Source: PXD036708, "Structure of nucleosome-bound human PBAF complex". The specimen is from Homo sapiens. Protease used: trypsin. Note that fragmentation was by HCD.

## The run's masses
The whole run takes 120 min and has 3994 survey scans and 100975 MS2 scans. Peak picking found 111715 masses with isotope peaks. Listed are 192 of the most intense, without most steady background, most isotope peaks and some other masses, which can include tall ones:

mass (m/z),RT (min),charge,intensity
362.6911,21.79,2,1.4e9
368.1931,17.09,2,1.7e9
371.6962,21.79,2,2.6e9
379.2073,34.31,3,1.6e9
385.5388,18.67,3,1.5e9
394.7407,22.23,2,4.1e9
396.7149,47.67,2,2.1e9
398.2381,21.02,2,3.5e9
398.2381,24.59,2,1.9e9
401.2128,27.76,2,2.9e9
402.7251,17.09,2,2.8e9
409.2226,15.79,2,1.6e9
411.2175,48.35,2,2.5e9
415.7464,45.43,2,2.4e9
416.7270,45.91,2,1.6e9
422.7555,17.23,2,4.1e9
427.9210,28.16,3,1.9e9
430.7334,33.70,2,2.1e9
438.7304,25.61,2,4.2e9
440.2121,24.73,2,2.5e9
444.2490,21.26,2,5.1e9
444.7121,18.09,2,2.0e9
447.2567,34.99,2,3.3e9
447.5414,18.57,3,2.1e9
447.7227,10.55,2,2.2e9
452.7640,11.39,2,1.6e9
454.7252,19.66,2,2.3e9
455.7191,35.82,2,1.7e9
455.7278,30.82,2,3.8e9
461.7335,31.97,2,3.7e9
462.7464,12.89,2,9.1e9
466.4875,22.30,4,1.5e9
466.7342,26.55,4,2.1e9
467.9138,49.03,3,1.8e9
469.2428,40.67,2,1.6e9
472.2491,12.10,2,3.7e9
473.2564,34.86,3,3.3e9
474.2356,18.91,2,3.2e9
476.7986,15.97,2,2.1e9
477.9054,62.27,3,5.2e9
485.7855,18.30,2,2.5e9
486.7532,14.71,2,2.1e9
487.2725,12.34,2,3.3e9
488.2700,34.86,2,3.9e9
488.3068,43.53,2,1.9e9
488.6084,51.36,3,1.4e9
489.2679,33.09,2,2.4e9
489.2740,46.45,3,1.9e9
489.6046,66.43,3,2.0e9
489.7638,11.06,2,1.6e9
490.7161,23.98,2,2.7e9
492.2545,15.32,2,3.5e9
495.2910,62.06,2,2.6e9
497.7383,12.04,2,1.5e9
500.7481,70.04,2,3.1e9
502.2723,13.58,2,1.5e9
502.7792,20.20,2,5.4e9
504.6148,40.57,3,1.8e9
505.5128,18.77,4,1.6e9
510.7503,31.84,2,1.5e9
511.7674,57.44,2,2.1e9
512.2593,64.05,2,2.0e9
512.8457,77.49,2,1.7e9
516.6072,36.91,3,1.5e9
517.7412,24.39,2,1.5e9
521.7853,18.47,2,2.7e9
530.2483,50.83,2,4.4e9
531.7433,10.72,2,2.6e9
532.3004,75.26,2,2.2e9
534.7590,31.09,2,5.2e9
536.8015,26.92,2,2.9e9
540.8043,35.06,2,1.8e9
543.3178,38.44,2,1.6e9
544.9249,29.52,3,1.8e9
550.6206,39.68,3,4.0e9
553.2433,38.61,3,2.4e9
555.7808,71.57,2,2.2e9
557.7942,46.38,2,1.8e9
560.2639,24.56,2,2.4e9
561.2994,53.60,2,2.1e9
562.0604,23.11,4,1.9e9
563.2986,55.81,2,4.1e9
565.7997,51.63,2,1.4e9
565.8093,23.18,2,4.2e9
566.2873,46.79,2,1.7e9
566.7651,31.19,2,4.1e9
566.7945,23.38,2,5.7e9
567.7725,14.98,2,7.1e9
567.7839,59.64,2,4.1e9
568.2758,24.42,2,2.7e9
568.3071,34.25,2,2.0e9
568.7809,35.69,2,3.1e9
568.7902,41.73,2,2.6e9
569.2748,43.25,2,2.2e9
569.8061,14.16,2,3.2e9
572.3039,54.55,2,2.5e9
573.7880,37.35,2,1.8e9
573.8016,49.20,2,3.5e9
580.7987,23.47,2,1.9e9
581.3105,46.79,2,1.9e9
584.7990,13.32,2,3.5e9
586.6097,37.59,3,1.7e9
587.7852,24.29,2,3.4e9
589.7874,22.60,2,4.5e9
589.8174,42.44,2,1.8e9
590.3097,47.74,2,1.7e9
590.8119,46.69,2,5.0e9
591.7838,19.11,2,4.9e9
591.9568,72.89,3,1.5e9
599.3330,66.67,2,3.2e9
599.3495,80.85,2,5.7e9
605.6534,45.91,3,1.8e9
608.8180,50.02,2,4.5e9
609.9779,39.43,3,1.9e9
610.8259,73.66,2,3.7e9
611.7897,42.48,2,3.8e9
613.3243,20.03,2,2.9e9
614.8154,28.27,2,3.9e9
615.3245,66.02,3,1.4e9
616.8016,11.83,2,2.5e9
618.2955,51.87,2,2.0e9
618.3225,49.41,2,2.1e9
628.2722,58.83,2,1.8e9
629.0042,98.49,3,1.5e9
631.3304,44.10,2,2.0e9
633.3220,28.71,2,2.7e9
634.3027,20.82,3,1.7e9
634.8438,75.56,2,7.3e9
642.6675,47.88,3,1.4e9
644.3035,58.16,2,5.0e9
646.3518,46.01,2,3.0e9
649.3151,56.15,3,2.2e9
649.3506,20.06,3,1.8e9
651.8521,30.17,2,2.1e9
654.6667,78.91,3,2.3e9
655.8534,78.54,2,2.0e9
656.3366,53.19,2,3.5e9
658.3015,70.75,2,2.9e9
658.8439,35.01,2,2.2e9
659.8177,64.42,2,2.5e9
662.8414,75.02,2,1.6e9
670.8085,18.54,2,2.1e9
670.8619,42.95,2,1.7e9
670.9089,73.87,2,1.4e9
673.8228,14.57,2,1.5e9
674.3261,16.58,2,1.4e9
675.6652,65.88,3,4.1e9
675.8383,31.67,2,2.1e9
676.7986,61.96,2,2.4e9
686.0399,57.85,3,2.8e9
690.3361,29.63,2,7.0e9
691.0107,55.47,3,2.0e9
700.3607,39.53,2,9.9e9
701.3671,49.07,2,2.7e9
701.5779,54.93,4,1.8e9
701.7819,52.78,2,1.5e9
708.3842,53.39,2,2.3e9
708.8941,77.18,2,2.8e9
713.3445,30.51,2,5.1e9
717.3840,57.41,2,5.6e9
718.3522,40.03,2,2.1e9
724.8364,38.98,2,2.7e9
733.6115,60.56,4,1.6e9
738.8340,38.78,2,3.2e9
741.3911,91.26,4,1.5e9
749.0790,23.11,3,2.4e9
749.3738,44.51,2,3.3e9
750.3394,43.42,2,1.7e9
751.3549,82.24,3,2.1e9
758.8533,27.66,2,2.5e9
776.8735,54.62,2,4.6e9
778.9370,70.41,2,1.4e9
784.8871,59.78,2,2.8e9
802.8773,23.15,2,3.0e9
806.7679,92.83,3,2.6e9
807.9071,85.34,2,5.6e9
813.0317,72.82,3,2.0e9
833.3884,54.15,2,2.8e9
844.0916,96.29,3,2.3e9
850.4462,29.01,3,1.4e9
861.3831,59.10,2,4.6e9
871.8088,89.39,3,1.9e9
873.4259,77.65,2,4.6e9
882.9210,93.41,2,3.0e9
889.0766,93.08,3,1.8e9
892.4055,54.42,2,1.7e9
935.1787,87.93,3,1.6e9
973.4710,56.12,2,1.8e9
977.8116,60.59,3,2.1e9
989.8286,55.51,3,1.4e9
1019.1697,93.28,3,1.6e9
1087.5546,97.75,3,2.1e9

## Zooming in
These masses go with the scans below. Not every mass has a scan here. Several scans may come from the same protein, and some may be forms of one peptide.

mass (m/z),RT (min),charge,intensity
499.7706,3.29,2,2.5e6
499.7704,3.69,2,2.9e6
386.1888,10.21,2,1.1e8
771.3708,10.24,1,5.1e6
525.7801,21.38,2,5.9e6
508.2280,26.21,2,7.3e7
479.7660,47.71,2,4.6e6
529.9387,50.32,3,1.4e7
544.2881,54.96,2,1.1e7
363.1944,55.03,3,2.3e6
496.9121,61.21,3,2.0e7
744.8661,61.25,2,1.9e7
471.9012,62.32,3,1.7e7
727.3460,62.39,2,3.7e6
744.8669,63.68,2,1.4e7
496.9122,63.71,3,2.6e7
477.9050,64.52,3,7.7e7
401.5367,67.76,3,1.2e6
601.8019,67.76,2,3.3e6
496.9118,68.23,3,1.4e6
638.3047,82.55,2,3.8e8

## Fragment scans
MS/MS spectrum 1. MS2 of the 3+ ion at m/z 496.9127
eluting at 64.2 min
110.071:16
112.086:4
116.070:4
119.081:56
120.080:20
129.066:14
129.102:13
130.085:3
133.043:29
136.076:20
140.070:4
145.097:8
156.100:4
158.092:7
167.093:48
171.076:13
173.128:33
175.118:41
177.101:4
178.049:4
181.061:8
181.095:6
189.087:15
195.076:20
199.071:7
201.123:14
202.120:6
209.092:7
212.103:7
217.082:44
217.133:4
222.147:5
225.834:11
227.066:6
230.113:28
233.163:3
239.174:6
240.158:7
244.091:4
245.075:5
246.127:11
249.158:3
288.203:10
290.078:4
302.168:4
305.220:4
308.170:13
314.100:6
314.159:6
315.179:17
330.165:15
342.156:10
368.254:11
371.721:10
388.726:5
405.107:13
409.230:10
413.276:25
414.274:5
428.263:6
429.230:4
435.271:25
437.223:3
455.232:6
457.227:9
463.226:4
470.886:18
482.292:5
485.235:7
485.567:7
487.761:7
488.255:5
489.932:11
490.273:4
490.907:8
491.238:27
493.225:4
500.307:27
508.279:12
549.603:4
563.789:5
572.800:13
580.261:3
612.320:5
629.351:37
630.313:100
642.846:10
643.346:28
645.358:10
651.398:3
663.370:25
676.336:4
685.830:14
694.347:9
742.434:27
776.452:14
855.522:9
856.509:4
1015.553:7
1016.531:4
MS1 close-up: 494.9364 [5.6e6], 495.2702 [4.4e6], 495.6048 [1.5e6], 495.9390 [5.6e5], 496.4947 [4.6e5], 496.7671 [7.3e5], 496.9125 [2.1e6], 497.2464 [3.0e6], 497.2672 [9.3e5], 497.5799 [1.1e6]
Best hit: TQDEC[Carbamidomethyl]ILH[Carbamidomethyl]FLR
Certainty: 90%
From: SWI/SNF complex subunit SMARCC1 (SMARCC1, Q92922) (or a close relative)
Labelled peaks: {"175.118": "y1", "288.203": "y2", "435.271": "y3", "629.351": "y4", "315.179": "y4²⁺", "742.434": "y5", "371.721": "y5²⁺", "855.522": "y6", "428.263": "y6²⁺", "1015.553": "y7", "508.279": "y7²⁺", "572.800": "y8²⁺", "630.313": "y9²⁺", "694.347": "y10²⁺", "230.113": "b2", "158.092": "y1-NH3", "612.320": "y4-NH3", "563.789": "y8-H2O²⁺", "685.830": "y10-NH3²⁺", "212.103": "b2-H2O", "202.120": "a2", "490.907": "parent-H2O³⁺", "491.238": "parent-NH3³⁺", "405.107": "int. DEC[Carbamidomethyl]", "110.071": "imm H", "112.086": "imm R-NH3", "120.080": "imm F", "133.043": "imm C(cam)"}

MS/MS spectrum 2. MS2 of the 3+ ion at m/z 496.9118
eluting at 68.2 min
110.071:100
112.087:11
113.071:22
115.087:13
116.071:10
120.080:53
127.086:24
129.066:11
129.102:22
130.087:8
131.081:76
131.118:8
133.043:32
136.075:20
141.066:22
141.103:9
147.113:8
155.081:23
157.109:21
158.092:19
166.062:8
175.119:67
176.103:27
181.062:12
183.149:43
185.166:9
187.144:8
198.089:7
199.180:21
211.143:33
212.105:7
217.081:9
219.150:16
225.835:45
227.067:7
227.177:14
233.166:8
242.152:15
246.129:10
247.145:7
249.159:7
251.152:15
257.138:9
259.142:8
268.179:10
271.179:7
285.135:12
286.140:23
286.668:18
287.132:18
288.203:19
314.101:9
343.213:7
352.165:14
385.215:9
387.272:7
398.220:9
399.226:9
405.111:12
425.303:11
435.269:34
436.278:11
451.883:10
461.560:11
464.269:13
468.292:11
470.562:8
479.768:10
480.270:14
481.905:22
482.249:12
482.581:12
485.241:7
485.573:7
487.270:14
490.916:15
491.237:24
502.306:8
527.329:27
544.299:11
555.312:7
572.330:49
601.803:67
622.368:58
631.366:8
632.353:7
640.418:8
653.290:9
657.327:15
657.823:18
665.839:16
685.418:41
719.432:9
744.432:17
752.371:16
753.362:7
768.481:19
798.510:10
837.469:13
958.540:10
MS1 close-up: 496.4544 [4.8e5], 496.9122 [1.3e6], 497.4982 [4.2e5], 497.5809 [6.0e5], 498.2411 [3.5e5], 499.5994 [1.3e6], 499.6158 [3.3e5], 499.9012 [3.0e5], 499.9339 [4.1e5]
Same precursor as scan 1, but 4 min later. A modification may sit on another residue here, which would move the fragments between the two sites. Recurring here: that scan's y1, y2 and y3.
Best hit: [Carbamidomethyl]-TQDEC[Carbamidomethyl]ILHFLR
Certainty: 85%
From: SWI/SNF complex subunit SMARCC1 (SMARCC1, Q92922) (or a close relative)
Labelled peaks: {"175.119": "y1", "288.203": "y2", "435.269": "y3", "572.330": "y4", "286.668": "y4²⁺", "685.418": "y5", "343.213": "y5²⁺", "798.510": "y6", "958.540": "y7", "479.768": "y7²⁺", "544.299": "y8²⁺", "601.803": "y9²⁺", "665.839": "y10²⁺", "287.132": "b2", "657.823": "b10²⁺", "157.109": "y1-H2O", "158.092": "y1-NH3", "271.179": "y2-NH3", "555.312": "y4-NH3", "657.327": "y10-NH3²⁺", "131.081": "a1", "259.142": "a2", "490.916": "parent-H2O³⁺", "491.237": "parent-NH3³⁺", "398.220": "int. LHF", "405.111": "int. DEC[Carbamidomethyl]", "110.071": "imm H", "112.087": "imm R-NH3", "120.080": "imm F", "133.043": "imm C(cam)"}

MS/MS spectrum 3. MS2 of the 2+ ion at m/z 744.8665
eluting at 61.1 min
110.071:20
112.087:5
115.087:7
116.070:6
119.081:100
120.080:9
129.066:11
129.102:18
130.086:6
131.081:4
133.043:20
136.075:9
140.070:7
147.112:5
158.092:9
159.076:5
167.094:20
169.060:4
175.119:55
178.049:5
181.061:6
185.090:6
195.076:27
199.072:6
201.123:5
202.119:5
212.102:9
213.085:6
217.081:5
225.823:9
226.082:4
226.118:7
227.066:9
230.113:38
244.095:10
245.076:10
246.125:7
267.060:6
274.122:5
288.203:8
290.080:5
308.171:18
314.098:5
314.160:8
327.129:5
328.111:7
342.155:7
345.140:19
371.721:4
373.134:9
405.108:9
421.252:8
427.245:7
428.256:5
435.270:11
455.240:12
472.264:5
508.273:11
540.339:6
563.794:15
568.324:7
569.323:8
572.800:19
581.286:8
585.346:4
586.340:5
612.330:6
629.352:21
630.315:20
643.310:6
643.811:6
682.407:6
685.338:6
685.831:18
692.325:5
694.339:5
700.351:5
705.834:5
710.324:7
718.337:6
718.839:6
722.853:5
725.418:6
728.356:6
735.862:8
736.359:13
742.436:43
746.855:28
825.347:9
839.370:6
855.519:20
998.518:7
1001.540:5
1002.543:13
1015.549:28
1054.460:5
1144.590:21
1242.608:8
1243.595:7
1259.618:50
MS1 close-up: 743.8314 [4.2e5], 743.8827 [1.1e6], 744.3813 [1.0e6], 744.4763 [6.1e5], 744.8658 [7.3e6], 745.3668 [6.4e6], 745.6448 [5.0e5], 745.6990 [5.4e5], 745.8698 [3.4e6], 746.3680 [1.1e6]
The same neutral mass as scan 1, at another charge, but 3 min earlier. Recurring here: that scan's y5, y5²⁺, y6, y7, y7²⁺, y8²⁺, y9²⁺ and y10²⁺.
Best hit: TQDEC[Carbamidomethyl]ILH[Carbamidomethyl]FLR
Certainty: 90%
From: SWI/SNF complex subunit SMARCC1 (SMARCC1, Q92922) (or a close relative)
Labelled peaks: {"175.119": "y1", "288.203": "y2", "435.270": "y3", "629.352": "y4", "742.436": "y5", "371.721": "y5²⁺", "855.519": "y6", "1015.549": "y7", "508.273": "y7²⁺", "1144.590": "y8", "572.800": "y8²⁺", "1259.618": "y9", "630.315": "y9²⁺", "694.339": "y10²⁺", "230.113": "b2", "345.140": "b3", "1054.460": "b8", "158.092": "y1-NH3", "612.330": "y4-NH3", "998.518": "y7-NH3", "563.794": "y8-H2O²⁺", "685.338": "y10-H2O²⁺", "685.831": "y10-NH3²⁺", "212.102": "b2-H2O", "213.085": "b2-NH3", "327.129": "b3-H2O", "328.111": "b3-NH3", "202.119": "a2", "735.862": "parent-H2O²⁺", "736.359": "parent-NH3²⁺", "217.081": "int. DE-CO", "227.066": "int. DE-H2O", "245.076": "int. DE", "246.125": "int. C[Carbamidomethyl]I-CO", "274.122": "int. C[Carbamidomethyl]I", "290.080": "int. EC[Carbamidomethyl]", "308.171": "int. LH[Carbamidomethyl]", "314.160": "int. H[Carbamidomethyl]F-CO", "342.155": "int. H[Carbamidomethyl]F", "373.134": "int. QDE", "405.108": "int. DEC[Carbamidomethyl]", "421.252": "int. ILH[Carbamidomethyl]", "455.240": "int. LH[Carbamidomethyl]F", "568.324": "int. ILH[Carbamidomethyl]F", "581.286": "int. C[Carbamidomethyl]ILH[Carbamidomethyl]", "110.071": "imm H", "112.087": "imm R-NH3", "120.080": "imm F", "133.043": "imm C(cam)"}

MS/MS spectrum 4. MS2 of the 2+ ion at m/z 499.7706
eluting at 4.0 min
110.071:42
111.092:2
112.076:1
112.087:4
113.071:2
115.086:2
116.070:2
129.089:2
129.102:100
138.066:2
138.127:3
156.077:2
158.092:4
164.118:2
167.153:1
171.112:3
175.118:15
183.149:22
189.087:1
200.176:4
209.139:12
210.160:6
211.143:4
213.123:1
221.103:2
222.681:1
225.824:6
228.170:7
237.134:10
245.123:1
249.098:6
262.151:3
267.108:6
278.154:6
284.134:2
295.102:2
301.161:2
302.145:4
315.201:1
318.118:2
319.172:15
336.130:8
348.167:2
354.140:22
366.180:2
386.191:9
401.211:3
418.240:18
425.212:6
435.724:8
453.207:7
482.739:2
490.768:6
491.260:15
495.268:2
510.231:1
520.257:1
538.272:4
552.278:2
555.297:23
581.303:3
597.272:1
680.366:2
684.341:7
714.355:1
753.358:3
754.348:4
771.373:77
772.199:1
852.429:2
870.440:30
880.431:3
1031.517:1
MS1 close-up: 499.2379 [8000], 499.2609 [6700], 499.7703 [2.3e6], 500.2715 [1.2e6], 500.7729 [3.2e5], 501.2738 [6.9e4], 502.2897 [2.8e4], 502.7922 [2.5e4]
Best hit: KVSEHVGSR
Certainty: 99%
From: SWI/SNF complex subunit SMARCC1 (SMARCC1, Q92922) (or a close relative)
Labelled peaks: {"175.118": "y1", "262.151": "y2", "319.172": "y3", "418.240": "y4", "555.297": "y5", "278.154": "y5²⁺", "684.341": "y6", "771.373": "y7", "386.191": "y7²⁺", "870.440": "y8", "435.724": "y8²⁺", "228.170": "b2", "315.201": "b3", "581.303": "b5", "680.366": "b6", "158.092": "y1-NH3", "245.123": "y2-NH3", "301.161": "y3-H2O", "302.145": "y3-NH3", "401.211": "y4-NH3", "538.272": "y5-NH3", "753.358": "y7-H2O", "754.348": "y7-NH3", "852.429": "y8-H2O", "210.160": "b2-H2O", "211.143": "b2-NH3", "200.176": "a2", "490.768": "parent-H2O²⁺", "491.260": "parent-NH3²⁺", "209.139": "int. HV-CO", "237.134": "int. HV", "249.098": "int. EH-H2O", "267.108": "int. EH", "336.130": "int. SEH-H2O", "348.167": "int. EHV-H2O", "354.140": "int. SEH", "366.180": "int. EHV", "453.207": "int. VSEH", "110.071": "imm H", "112.087": "imm R-NH3"}

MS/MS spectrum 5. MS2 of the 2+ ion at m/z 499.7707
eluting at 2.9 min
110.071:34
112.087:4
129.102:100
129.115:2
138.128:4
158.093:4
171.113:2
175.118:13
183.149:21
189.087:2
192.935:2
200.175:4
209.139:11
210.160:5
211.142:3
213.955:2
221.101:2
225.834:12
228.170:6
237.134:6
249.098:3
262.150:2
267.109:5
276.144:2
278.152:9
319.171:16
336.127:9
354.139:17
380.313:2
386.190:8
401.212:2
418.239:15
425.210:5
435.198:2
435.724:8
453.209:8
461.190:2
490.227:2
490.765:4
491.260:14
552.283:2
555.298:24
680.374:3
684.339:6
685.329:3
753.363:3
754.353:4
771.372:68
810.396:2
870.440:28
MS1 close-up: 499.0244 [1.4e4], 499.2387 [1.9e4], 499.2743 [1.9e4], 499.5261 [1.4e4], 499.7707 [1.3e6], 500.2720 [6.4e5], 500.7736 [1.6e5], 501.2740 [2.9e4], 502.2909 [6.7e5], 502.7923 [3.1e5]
The same precursor as scan 4. The peaks in common include scan 4's y4, y5, y5²⁺, y6, y7, y7²⁺, y8 and y8²⁺.
Best hit: KVSEHVGSR
Certainty: 99%
From: SWI/SNF complex subunit SMARCC1 (SMARCC1, Q92922) (or a close relative)
Labelled peaks: {"175.118": "y1", "262.150": "y2", "319.171": "y3", "418.239": "y4", "555.298": "y5", "278.152": "y5²⁺", "684.339": "y6", "771.372": "y7", "386.190": "y7²⁺", "870.440": "y8", "435.724": "y8²⁺", "228.170": "b2", "680.374": "b6", "158.093": "y1-NH3", "401.212": "y4-NH3", "753.363": "y7-H2O", "210.160": "b2-H2O", "211.142": "b2-NH3", "200.175": "a2", "490.765": "parent-H2O²⁺", "491.260": "parent-NH3²⁺", "209.139": "int. HV-CO", "237.134": "int. HV", "249.098": "int. EH-H2O", "267.109": "int. EH", "336.127": "int. SEH-H2O", "354.139": "int. SEH", "453.209": "int. VSEH", "110.071": "imm H", "112.087": "imm R-NH3", "129.115": "imm R"}

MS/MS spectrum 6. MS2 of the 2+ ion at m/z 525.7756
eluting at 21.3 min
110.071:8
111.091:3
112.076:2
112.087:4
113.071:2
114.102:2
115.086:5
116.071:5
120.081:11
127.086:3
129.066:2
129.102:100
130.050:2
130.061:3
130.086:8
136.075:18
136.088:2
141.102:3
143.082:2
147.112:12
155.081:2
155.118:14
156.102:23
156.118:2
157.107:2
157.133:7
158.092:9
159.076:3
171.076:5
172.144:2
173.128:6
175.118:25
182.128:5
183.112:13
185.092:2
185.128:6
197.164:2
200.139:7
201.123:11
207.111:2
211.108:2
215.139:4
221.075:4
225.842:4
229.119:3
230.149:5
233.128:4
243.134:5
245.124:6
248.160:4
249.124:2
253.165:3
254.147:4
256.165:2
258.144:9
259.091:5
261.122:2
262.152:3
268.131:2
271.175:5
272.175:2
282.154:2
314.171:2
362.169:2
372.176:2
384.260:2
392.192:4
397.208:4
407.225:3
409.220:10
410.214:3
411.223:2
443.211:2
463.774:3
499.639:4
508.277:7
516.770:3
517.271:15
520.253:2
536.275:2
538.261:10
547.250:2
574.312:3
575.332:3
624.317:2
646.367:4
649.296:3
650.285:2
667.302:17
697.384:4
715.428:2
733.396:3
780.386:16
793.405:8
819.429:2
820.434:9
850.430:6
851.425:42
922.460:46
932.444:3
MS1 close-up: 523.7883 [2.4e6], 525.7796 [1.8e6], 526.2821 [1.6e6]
Best hit: KAALEEFSR
Certainty: 90%
From: SWI/SNF complex subunit SMARCC1 (SMARCC1, Q92922)
Labelled peaks: {"175.118": "y1", "262.152": "y2", "409.220": "y3", "538.261": "y4", "667.302": "y5", "780.386": "y6", "851.425": "y7", "922.460": "y8", "200.139": "b2", "271.175": "b3", "384.260": "b4", "157.107": "y1-H2O", "158.092": "y1-NH3", "245.124": "y2-NH3", "392.192": "y3-NH3", "520.253": "y4-H2O", "261.122": "y4-NH3²⁺", "649.296": "y5-H2O", "182.128": "b2-H2O", "183.112": "b2-NH3", "253.165": "b3-H2O", "254.147": "b3-NH3", "172.144": "a2", "516.770": "parent-H2O²⁺", "517.271": "parent-NH3²⁺", "256.165": "int. AAL", "314.171": "int. ALE", "372.176": "int. LEE", "443.211": "int. ALEE", "112.087": "imm R-NH3", "120.081": "imm F"}

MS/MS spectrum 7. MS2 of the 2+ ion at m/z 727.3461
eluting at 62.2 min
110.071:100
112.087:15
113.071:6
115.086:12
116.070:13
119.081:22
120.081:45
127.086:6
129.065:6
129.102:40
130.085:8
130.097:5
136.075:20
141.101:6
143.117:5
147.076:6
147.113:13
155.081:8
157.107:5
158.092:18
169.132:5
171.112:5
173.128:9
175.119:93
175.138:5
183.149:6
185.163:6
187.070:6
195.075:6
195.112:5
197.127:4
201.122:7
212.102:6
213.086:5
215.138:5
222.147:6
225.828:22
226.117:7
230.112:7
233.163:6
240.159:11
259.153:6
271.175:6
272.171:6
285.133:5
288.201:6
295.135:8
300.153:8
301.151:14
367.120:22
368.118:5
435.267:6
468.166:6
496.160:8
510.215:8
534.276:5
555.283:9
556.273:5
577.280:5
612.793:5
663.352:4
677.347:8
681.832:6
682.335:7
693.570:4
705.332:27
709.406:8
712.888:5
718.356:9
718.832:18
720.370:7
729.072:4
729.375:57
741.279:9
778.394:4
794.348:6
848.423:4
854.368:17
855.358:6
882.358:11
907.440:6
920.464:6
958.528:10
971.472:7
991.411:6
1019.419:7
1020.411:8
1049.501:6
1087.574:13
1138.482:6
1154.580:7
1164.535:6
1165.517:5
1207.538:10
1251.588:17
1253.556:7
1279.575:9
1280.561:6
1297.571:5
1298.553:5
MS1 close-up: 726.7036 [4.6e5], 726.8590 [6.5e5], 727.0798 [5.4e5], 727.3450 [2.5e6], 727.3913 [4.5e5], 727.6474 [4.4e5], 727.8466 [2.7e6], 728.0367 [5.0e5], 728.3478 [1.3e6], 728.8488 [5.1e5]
Against scan 2, the neutral mass is about 35.04 Da lighter. Recurring here: that scan's y1, y2, y3 and y7.
Best hit: TQDEC[Carbamidomethyl]ILHFLR plus a sodium ion in place of a proton (+21.982 Da), site not determined
Certainty: 90%
From: SWI/SNF complex subunit SMARCC1 (SMARCC1, Q92922) (or a close relative)
Labelled peaks: {"175.119": "y1", "288.201": "y2", "435.267": "y3", "958.528": "y7", "1087.574": "y8", "612.793": "y9²⁺", "230.112": "b2", "367.120": "b3", "496.160": "b4", "882.358": "b7", "1019.419": "b8", "510.215": "b8²⁺", "1279.575": "b10", "157.107": "y1-H2O", "158.092": "y1-NH3", "271.175": "y2-NH3", "1207.538": "y9-NH3", "212.102": "b2-H2O", "213.086": "b2-NH3", "468.166": "a4", "854.368": "a7", "718.832": "parent-NH3²⁺", "110.071": "imm H", "112.087": "imm R-NH3", "120.081": "imm F"}

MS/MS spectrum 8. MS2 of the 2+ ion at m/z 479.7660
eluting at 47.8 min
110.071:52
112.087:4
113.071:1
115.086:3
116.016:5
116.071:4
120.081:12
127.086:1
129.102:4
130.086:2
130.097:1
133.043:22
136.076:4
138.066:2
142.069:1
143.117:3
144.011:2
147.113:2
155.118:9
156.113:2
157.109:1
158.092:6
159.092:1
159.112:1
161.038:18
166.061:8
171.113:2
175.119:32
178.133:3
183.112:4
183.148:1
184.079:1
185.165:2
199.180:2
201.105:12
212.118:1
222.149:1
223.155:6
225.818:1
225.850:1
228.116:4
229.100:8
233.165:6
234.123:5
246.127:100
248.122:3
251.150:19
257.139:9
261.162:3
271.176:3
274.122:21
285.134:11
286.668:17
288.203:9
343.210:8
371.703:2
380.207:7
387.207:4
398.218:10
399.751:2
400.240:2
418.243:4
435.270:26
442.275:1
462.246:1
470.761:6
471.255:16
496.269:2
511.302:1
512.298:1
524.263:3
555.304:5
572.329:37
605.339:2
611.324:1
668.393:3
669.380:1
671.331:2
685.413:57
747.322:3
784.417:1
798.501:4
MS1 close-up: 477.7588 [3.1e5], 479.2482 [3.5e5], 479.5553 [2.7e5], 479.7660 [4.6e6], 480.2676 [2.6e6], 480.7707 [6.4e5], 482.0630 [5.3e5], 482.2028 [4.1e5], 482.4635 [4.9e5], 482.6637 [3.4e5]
Relative to scan 2, this peptide measures about 530.20 Da lighter. The peaks in common include that scan's y1, y2, y3, y4, y4²⁺, y5, y5²⁺ and y6.
Best hit: C[Carbamidomethyl]ILHFLR
Certainty: 99%
From: SWI/SNF complex subunit SMARCC1 (SMARCC1, Q92922) (or a close relative)
Labelled peaks: {"175.119": "y1", "288.203": "y2", "435.270": "y3", "572.329": "y4", "286.668": "y4²⁺", "685.413": "y5", "343.210": "y5²⁺", "798.501": "y6", "399.751": "y6²⁺", "274.122": "b2", "387.207": "b3", "524.263": "b4", "671.331": "b5", "784.417": "b6", "157.109": "y1-H2O", "158.092": "y1-NH3", "271.176": "y2-NH3", "418.243": "y3-NH3", "555.304": "y4-NH3", "668.393": "y5-NH3", "133.043": "a1", "246.127": "a2", "496.269": "a4", "470.761": "parent-H2O²⁺", "471.255": "parent-NH3²⁺", "223.155": "int. LH-CO", "233.165": "int. FL-CO", "251.150": "int. LH", "257.139": "int. HF-CO", "261.162": "int. FL", "285.134": "int. HF", "398.218": "int. LHF", "511.302": "int. ILHF", "110.071": "imm H", "112.087": "imm R-NH3", "120.081": "imm F"}

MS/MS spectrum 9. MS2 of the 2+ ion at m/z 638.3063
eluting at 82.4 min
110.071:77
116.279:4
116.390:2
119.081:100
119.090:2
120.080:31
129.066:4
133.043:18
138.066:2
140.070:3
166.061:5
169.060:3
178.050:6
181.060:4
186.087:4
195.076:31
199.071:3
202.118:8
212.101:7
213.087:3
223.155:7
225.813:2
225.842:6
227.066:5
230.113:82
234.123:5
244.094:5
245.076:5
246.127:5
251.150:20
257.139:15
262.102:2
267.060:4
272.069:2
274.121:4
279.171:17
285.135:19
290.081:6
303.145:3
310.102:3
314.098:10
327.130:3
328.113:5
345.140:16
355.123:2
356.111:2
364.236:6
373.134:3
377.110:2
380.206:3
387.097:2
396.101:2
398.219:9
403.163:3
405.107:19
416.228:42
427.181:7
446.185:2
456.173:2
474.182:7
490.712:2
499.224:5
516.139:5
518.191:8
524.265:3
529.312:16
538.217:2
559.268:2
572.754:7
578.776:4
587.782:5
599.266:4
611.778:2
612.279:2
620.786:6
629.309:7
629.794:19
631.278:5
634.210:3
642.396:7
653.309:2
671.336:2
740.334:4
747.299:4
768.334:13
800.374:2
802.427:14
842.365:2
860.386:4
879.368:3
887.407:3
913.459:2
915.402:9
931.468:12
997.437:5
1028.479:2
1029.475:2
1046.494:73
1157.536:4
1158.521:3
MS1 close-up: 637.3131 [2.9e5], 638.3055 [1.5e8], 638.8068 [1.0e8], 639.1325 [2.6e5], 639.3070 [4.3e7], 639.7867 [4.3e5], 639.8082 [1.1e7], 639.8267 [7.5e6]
Compared with scan 1, the neutral mass is about 213.12 Da lighter. Recurring here: that scan's b2. Moved by the same mass, divided by the ion's charge: scan 1's y4 to 416.228 (y3 here), y5 to 529.312 (y4 here), y6 to 642.396 (y5 here), y7 to 802.427 (y6 here), y10²⁺ to 587.782 (y9²⁺ here).
Best hit: TQDEC[Carbamidomethyl]ILHFL
Certainty: 99%
From: SWI/SNF complex subunit SMARCC1 (SMARCC1, Q92922) (or a close relative)
Labelled peaks: {"279.171": "y2", "416.228": "y3", "529.312": "y4", "642.396": "y5", "802.427": "y6", "931.468": "y7", "1046.494": "y8", "587.782": "y9²⁺", "230.113": "b2", "345.140": "b3", "474.182": "b4", "634.210": "b5", "747.299": "b6", "860.386": "b7", "997.437": "b8", "499.224": "b8²⁺", "572.754": "b9²⁺", "398.219": "y3-H2O", "913.459": "y7-H2O", "1028.479": "y8-H2O", "1157.536": "y9-NH3", "578.776": "y9-H2O²⁺", "212.101": "b2-H2O", "213.087": "b2-NH3", "327.130": "b3-H2O", "328.113": "b3-NH3", "456.173": "b4-H2O", "842.365": "b7-H2O", "490.712": "b8-NH3²⁺", "202.118": "a2", "446.185": "a4", "629.794": "parent-NH3²⁺", "223.155": "int. LH-CO", "227.066": "int. DE-H2O", "244.094": "int. QD", "245.076": "int. DE", "246.127": "int. C[Carbamidomethyl]I-CO", "251.150": "int. LH", "257.139": "int. HF-CO", "272.069": "int. EC[Carbamidomethyl]-H2O", "274.121": "int. C[Carbamidomethyl]I", "285.135": "int. HF", "290.081": "int. EC[Carbamidomethyl]", "355.123": "int. QDE-H2O", "364.236": "int. ILH", "373.134": "int. QDE", "387.097": "int. DEC[Carbamidomethyl]-H2O", "403.163": "int. EC[Carbamidomethyl]I", "405.107": "int. DEC[Carbamidomethyl]", "518.191": "int. DEC[Carbamidomethyl]I", "524.265": "int. C[Carbamidomethyl]ILH", "110.071": "imm H", "120.080": "imm F", "133.043": "imm C(cam)", "1029.475": "y8-H2O iso1"}

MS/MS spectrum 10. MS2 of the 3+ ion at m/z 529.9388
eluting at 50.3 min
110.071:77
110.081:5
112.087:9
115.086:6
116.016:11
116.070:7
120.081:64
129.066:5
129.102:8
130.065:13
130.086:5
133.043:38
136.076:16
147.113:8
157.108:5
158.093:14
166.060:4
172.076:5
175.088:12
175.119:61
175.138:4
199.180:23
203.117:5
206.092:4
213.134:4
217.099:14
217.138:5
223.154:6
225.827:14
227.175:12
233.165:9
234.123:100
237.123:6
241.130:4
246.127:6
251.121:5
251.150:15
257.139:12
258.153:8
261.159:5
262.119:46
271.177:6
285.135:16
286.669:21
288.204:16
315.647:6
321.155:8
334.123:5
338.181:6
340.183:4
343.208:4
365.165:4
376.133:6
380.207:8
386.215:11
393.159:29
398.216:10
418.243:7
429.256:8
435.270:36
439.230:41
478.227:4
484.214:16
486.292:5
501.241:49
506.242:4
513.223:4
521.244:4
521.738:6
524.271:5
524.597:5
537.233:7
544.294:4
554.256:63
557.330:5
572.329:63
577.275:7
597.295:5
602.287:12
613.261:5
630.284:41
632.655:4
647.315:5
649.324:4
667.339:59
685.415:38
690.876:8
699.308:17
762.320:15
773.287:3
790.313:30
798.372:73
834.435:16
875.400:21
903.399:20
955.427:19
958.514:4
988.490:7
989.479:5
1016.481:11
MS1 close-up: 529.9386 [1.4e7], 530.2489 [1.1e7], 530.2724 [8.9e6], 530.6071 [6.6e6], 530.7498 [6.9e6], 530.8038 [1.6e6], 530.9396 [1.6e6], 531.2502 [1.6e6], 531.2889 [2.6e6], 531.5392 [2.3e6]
Relative to scan 3, the neutral mass is about 99.08 Da heavier. Shared peaks include scan 3's y1, y2 and y3.
Best hit: RTQDEC[Carbamidomethyl]ILHFLR
Certainty: 99%
From: SWI/SNF complex subunit SMARCC1 (SMARCC1, Q92922) (or a close relative)
Labelled peaks: {"175.119": "y1", "288.204": "y2", "435.270": "y3", "572.329": "y4", "286.669": "y4²⁺", "685.415": "y5", "343.208": "y5²⁺", "958.514": "y7", "544.294": "y8²⁺", "258.153": "b2", "386.215": "b3", "501.241": "b4", "251.121": "b4²⁺", "630.284": "b5", "315.647": "b5²⁺", "790.313": "b6", "903.399": "b7", "1016.481": "b8", "577.275": "b9²⁺", "157.108": "y1-H2O", "158.093": "y1-NH3", "271.177": "y2-NH3", "418.243": "y3-NH3", "241.130": "b2-NH3", "484.214": "b4-NH3", "613.261": "b5-NH3", "773.287": "b6-NH3", "602.287": "a5", "762.320": "a6", "875.400": "a7", "988.490": "a8", "524.271": "parent-NH3³⁺", "398.216": "int. LHF", "110.071": "imm H", "112.087": "imm R-NH3", "120.081": "imm F", "133.043": "imm C(cam)"}

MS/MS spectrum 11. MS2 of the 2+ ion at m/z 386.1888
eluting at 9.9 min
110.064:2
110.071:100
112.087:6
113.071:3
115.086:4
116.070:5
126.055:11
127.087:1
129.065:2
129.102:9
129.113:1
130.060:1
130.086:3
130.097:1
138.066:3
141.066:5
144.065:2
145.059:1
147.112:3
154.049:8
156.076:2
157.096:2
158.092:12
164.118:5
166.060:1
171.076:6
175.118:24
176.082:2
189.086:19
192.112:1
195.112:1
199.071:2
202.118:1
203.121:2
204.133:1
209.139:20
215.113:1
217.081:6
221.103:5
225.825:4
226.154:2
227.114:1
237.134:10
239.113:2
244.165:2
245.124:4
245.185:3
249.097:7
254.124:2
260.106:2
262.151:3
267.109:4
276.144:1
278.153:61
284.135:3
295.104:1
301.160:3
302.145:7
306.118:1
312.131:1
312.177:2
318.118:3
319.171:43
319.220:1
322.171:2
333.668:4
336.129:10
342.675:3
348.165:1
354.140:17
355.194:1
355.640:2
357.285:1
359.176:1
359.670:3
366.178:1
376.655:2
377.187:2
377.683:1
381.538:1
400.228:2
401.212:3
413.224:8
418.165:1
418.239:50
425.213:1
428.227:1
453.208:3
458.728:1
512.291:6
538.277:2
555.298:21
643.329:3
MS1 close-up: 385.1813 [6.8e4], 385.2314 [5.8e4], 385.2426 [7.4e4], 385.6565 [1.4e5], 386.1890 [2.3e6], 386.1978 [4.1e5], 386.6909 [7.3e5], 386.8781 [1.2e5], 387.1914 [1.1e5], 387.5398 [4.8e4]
Compared with scan 4, this peptide measures about 227.16 Da lighter. The peaks in common include that scan's y1, y2, y3, y4, y5 and y5²⁺. Shifted by that mass: scan 4's b5 to 354.140 (b3 here), b6 to 453.208 (b4 here).
Best hit: SEHVGSR
Certainty: 99%
From: SWI/SNF complex subunit SMARCC1 (SMARCC1, Q92922) (or a close relative)
Labelled peaks: {"175.118": "y1", "262.151": "y2", "319.171": "y3", "418.239": "y4", "555.298": "y5", "278.153": "y5²⁺", "342.675": "y6²⁺", "217.081": "b2", "354.140": "b3", "453.208": "b4", "158.092": "y1-NH3", "245.124": "y2-NH3", "301.160": "y3-H2O", "302.145": "y3-NH3", "400.228": "y4-H2O", "401.212": "y4-NH3", "538.277": "y5-NH3", "333.668": "y6-H2O²⁺", "199.071": "b2-H2O", "336.129": "b3-H2O", "189.086": "a2", "425.213": "a4", "377.187": "parent-H2O²⁺", "129.102": "int. VG-CO", "145.059": "int. GS", "157.096": "int. VG", "209.139": "int. HV-CO", "237.134": "int. HV", "239.113": "int. EH-CO", "249.097": "int. EH-H2O", "267.109": "int. EH", "348.165": "int. EHV-H2O", "366.178": "int. EHV", "110.071": "imm H", "112.087": "imm R-NH3", "129.113": "imm R"}

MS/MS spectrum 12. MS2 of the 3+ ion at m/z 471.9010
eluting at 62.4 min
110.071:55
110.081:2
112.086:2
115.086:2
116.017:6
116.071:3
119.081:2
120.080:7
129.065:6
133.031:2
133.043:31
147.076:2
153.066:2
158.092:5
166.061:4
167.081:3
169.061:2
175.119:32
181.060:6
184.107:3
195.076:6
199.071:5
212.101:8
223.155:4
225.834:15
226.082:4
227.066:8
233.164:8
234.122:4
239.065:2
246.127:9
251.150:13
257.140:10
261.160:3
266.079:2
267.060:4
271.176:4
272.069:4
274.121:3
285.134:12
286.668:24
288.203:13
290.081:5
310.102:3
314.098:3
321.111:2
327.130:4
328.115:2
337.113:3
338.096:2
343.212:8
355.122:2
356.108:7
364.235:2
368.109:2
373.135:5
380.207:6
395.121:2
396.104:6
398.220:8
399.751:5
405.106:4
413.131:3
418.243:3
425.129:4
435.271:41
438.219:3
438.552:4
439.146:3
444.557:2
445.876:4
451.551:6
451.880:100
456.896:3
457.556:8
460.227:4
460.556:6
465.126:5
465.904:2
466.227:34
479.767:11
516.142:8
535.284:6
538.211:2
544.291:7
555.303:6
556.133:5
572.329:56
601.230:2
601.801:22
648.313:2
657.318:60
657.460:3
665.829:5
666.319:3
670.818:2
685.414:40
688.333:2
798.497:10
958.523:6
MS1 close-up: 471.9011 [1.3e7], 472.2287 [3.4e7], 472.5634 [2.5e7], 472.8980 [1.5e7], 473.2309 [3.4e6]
Relative to scan 2, the neutral mass is about 75.03 Da lighter. Shared peaks include scan 2's y5, y5²⁺, y6, y7, y7²⁺, y8²⁺, y9²⁺ and y10²⁺. Shifted by that mass: that scan's b2 to 212.101.
Best hit: T[Dehydrated]QDEC[Carbamidomethyl]ILHFLR
Certainty: 90%
From: SWI/SNF complex subunit SMARCC1 (SMARCC1, Q92922) (or a close relative)
Labelled peaks: {"175.119": "y1", "288.203": "y2", "435.271": "y3", "572.329": "y4", "286.668": "y4²⁺", "685.414": "y5", "343.212": "y5²⁺", "798.497": "y6", "399.751": "y6²⁺", "958.523": "y7", "479.767": "y7²⁺", "544.291": "y8²⁺", "601.801": "y9²⁺", "665.829": "y10²⁺", "212.101": "b2", "327.130": "b3", "158.092": "y1-NH3", "271.176": "y2-NH3", "418.243": "y3-NH3", "555.303": "y4-NH3", "535.284": "y8-H2O²⁺", "657.318": "y10-NH3²⁺", "195.076": "b2-NH3", "310.102": "b3-NH3", "439.146": "b4-NH3", "184.107": "a2", "465.904": "parent-H2O³⁺", "466.227": "parent-NH3³⁺", "223.155": "int. LH-CO", "233.164": "int. FL-CO", "246.127": "int. C[Carbamidomethyl]I-CO", "251.150": "int. LH", "257.140": "int. HF-CO", "261.160": "int. FL", "272.069": "int. EC[Carbamidomethyl]-H2O", "274.121": "int. C[Carbamidomethyl]I", "285.134": "int. HF", "290.081": "int. EC[Carbamidomethyl]", "355.122": "int. QDE-H2O", "364.235": "int. ILH", "373.135": "int. QDE", "398.220": "int. LHF", "405.106": "int. DEC[Carbamidomethyl]", "110.071": "imm H", "112.086": "imm R-NH3", "120.080": "imm F", "133.043": "imm C(cam)"}

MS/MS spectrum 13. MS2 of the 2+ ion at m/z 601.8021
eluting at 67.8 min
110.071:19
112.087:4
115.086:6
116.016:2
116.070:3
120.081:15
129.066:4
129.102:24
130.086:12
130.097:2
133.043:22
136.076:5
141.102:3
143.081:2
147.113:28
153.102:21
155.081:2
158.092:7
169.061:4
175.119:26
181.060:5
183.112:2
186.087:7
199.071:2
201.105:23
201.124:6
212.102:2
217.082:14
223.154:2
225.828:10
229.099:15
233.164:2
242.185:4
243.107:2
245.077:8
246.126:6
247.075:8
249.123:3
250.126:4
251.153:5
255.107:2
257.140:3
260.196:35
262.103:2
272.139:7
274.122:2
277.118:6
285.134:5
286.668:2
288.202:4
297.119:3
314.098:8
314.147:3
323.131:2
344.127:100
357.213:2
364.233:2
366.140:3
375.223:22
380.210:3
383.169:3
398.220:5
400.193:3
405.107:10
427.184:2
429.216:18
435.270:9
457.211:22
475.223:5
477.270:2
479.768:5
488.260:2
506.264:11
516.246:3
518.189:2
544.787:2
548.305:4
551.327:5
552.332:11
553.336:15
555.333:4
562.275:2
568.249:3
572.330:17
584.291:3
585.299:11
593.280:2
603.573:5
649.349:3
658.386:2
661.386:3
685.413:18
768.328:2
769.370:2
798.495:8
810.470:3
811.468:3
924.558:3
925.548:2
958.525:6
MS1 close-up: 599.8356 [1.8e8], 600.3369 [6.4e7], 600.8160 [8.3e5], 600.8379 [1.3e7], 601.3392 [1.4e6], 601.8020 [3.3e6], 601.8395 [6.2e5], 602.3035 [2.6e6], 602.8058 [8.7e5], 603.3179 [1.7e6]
Against scan 8, this peptide measures about 244.07 Da heavier. Shared peaks include that scan's y1, y2, y3, y4, y4²⁺, y5 and y6. Shifted by that mass: scan 8's b2 to 518.189 (b4 here), b4 to 768.328 (b6 here).
Best hit: DEC[Carbamidomethyl]ILHFLR
Certainty: 99%
From: SWI/SNF complex subunit SMARCC1 (SMARCC1, Q92922) (or a close relative)
Labelled peaks: {"175.119": "y1", "288.202": "y2", "435.270": "y3", "572.330": "y4", "286.668": "y4²⁺", "685.413": "y5", "798.495": "y6", "958.525": "y7", "479.768": "y7²⁺", "245.077": "b2", "405.107": "b3", "518.189": "b4", "768.328": "b6", "158.092": "y1-NH3", "217.082": "a2", "364.233": "int. ILH", "398.220": "int. LHF", "516.246": "int. EC[Carbamidomethyl]IL", "110.071": "imm H", "112.087": "imm R-NH3", "120.081": "imm F", "133.043": "imm C(cam)"}

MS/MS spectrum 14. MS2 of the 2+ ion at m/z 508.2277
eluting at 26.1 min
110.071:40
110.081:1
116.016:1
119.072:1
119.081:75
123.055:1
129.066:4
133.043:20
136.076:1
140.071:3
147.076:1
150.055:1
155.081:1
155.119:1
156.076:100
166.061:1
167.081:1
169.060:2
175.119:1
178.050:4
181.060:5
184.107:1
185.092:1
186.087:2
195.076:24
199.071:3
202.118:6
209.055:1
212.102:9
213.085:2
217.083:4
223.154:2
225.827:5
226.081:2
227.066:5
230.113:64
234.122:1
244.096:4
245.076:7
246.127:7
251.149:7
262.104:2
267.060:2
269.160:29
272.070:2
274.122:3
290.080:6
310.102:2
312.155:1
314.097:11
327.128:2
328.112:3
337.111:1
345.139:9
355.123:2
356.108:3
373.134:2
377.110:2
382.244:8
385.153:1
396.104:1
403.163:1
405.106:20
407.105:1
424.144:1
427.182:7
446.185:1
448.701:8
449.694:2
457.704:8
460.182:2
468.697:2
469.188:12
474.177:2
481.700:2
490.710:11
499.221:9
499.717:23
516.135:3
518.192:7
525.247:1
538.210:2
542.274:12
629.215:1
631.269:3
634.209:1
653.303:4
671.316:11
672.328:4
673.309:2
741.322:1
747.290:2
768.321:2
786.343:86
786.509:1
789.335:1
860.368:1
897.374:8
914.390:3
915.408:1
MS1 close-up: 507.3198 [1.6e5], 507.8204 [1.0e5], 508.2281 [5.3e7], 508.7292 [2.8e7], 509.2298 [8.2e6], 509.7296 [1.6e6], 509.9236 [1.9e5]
Compared with scan 9, this peptide measures about 260.16 Da lighter. Shared peaks include scan 9's b2, b3, b4, b5 and b6. Shifted by that mass: scan 9's y3 to 156.076 (y1 here), y4 to 269.160 (y2 here), y5 to 382.244 (y3 here), y6 to 542.274 (y4 here), y7 to 671.316 (y5 here).
Best hit: TQDEC[Carbamidomethyl]ILH
Certainty: 99%
From: SWI/SNF complex subunit SMARCC1 (SMARCC1, Q92922) (or a close relative)
Labelled peaks: {"156.076": "y1", "269.160": "y2", "382.244": "y3", "542.274": "y4", "671.316": "y5", "786.343": "y6", "457.704": "y7²⁺", "230.113": "b2", "345.139": "b3", "474.177": "b4", "634.209": "b5", "747.290": "b6", "251.149": "y2-H2O", "653.303": "y5-H2O", "897.374": "y7-NH3", "448.701": "y7-H2O²⁺", "212.102": "b2-H2O", "213.085": "b2-NH3", "327.128": "b3-H2O", "328.112": "b3-NH3", "202.118": "a2", "446.185": "a4", "499.221": "parent-H2O²⁺", "499.717": "parent-NH3²⁺", "217.083": "int. DE-CO", "227.066": "int. DE-H2O", "245.076": "int. DE", "246.127": "int. C[Carbamidomethyl]I-CO", "272.070": "int. EC[Carbamidomethyl]-H2O", "274.122": "int. C[Carbamidomethyl]I", "290.080": "int. EC[Carbamidomethyl]", "355.123": "int. QDE-H2O", "373.134": "int. QDE", "385.153": "int. EC[Carbamidomethyl]I-H2O", "403.163": "int. EC[Carbamidomethyl]I", "405.106": "int. DEC[Carbamidomethyl]", "518.192": "int. DEC[Carbamidomethyl]I", "110.071": "imm H", "133.043": "imm C(cam)"}

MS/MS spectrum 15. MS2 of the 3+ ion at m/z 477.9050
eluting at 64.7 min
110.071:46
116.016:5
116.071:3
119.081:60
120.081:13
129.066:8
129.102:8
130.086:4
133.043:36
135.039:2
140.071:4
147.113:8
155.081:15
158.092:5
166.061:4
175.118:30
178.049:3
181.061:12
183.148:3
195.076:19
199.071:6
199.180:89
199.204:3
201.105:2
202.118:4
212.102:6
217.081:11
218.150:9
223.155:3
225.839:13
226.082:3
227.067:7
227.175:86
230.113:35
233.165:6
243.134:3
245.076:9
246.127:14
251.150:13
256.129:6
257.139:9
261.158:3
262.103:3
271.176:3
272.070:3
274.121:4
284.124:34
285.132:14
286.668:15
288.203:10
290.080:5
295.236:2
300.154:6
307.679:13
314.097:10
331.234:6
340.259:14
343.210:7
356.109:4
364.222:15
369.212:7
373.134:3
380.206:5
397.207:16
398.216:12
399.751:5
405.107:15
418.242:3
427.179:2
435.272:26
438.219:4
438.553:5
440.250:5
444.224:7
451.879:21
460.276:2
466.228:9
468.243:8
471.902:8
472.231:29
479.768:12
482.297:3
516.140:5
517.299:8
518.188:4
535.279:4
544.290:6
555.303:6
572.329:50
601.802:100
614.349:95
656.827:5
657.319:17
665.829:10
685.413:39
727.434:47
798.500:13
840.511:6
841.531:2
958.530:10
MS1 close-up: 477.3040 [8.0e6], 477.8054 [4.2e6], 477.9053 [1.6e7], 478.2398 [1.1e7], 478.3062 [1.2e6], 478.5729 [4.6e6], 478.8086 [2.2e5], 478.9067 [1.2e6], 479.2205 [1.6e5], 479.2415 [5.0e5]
Against scan 2, this peptide measures about 57.02 Da lighter. Shared peaks include that scan's y5, y5²⁺, y6, y7, y7²⁺, y8²⁺, y9²⁺ and y10²⁺. Shifted by that mass: scan 2's b2 to 230.113.
Best hit: TQDEC[Carbamidomethyl]ILHFLR
Certainty: 99%
From: SWI/SNF complex subunit SMARCC1 (SMARCC1, Q92922) (or a close relative)
Labelled peaks: {"175.118": "y1", "288.203": "y2", "435.272": "y3", "572.329": "y4", "286.668": "y4²⁺", "685.413": "y5", "343.210": "y5²⁺", "798.500": "y6", "399.751": "y6²⁺", "958.530": "y7", "479.768": "y7²⁺", "544.290": "y8²⁺", "601.802": "y9²⁺", "665.829": "y10²⁺", "444.224": "y10³⁺", "230.113": "b2", "158.092": "y1-NH3", "271.176": "y2-NH3", "418.242": "y3-NH3", "555.303": "y4-NH3", "535.279": "y8-H2O²⁺", "656.827": "y10-H2O²⁺", "657.319": "y10-NH3²⁺", "212.102": "b2-H2O", "202.118": "a2", "471.902": "parent-H2O³⁺", "472.231": "parent-NH3³⁺", "373.134": "int. QDE", "398.216": "int. LHF", "405.107": "int. DEC[Carbamidomethyl]", "518.188": "int. DEC[Carbamidomethyl]I", "110.071": "imm H", "120.081": "imm F", "133.043": "imm C(cam)"}

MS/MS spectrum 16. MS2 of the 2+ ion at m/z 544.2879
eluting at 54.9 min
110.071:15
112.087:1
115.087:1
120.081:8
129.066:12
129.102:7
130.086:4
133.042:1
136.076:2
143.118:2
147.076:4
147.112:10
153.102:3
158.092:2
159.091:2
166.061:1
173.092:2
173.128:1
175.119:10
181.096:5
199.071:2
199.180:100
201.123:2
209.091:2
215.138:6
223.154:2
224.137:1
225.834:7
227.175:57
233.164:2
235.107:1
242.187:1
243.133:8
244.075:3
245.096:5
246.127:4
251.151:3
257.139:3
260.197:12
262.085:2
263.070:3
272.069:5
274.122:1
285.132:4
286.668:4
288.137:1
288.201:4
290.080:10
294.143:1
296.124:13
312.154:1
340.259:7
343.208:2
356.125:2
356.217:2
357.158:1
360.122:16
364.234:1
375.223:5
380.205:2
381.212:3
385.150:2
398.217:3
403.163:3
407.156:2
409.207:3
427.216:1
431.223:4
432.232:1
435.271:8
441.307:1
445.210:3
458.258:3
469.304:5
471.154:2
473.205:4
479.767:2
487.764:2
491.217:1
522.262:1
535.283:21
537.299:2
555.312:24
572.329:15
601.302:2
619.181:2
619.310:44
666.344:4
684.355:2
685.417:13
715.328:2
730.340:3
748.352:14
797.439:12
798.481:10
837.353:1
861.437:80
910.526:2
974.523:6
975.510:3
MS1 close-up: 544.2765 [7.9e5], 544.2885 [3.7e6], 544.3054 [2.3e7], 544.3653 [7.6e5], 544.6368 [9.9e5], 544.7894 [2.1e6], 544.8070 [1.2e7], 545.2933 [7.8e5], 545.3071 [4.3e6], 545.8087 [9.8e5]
Relative to scan 13, this peptide measures about 115.03 Da lighter. Recurring here: that scan's y1, y2, y3, y4, y4²⁺, y5 and y7²⁺. Shifted by that mass: that scan's b3 to 290.080 (b2 here), b4 to 403.163 (b3 here).
Best hit: EC[Carbamidomethyl]ILHFLR
Certainty: 90%
From: SWI/SNF complex subunit SMARCC1 (SMARCC1, Q92922) (or a close relative)
Labelled peaks: {"175.119": "y1", "288.201": "y2", "435.271": "y3", "572.329": "y4", "286.668": "y4²⁺", "685.417": "y5", "343.208": "y5²⁺", "479.767": "y7²⁺", "290.080": "b2", "403.163": "b3", "158.092": "y1-NH3", "272.069": "b2-H2O", "385.150": "b3-H2O", "262.085": "a2", "535.283": "parent-H2O²⁺", "364.234": "int. ILH", "398.217": "int. LHF", "110.071": "imm H", "112.087": "imm R-NH3", "120.081": "imm F", "133.042": "imm C(cam)"}

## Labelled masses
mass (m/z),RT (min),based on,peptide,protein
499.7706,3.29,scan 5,KVSEHVGSR,SMARCC1 (or a close relative)
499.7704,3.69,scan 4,KVSEHVGSR,SMARCC1 (or a close relative)
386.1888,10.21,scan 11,SEHVGSR,SMARCC1 (or a close relative)
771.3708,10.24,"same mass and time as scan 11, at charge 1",SEHVGSR,SMARCC1 (or a close relative)
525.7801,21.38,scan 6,KAALEEFSR,SMARCC1
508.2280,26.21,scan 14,TQDEC[Carbamidomethyl]ILH,SMARCC1 (or a close relative)
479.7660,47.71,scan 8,C[Carbamidomethyl]ILHFLR,SMARCC1 (or a close relative)
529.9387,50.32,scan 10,RTQDEC[Carbamidomethyl]ILHFLR,SMARCC1 (or a close relative)
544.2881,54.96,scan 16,EC[Carbamidomethyl]ILHFLR,SMARCC1 (or a close relative)
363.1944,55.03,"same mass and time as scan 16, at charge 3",EC[Carbamidomethyl]ILHFLR,SMARCC1 (or a close relative)
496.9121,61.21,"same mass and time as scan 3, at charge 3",TQDEC[Carbamidomethyl]ILH[Carbamidomethyl]FLR,SMARCC1 (or a close relative)
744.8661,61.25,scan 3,TQDEC[Carbamidomethyl]ILH[Carbamidomethyl]FLR,SMARCC1 (or a close relative)
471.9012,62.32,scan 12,T[Dehydrated]QDEC[Carbamidomethyl]ILHFLR,SMARCC1 (or a close relative)
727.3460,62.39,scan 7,"TQDEC[Carbamidomethyl]ILHFLR plus a sodium ion in place of a proton (+21.982 Da), site not determined",SMARCC1 (or a close relative)
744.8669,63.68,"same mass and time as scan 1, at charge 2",TQDEC[Carbamidomethyl]ILH[Carbamidomethyl]FLR,SMARCC1 (or a close relative)
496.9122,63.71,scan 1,TQDEC[Carbamidomethyl]ILH[Carbamidomethyl]FLR,SMARCC1 (or a close relative)
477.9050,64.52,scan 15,TQDEC[Carbamidomethyl]ILHFLR,SMARCC1 (or a close relative)
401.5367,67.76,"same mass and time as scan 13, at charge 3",DEC[Carbamidomethyl]ILHFLR,SMARCC1 (or a close relative)
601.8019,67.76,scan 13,DEC[Carbamidomethyl]ILHFLR,SMARCC1 (or a close relative)
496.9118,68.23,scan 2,[Carbamidomethyl]-TQDEC[Carbamidomethyl]ILHFLR,SMARCC1 (or a close relative)
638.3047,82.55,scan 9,TQDEC[Carbamidomethyl]ILHFL,SMARCC1 (or a close relative)

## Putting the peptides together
- Scans 1, 2, 3, 4, 5, 6, 7, 8, 9, 10, 11, 12, 13, 14, 15 and 16: 10 peptides of SWI/SNF complex subunit SMARCC1 (SMARCC1, Q92922). These scans cover residues 644-663 and 716-724 of its 1105 residues. 9 of the peptides could also come from a close relative.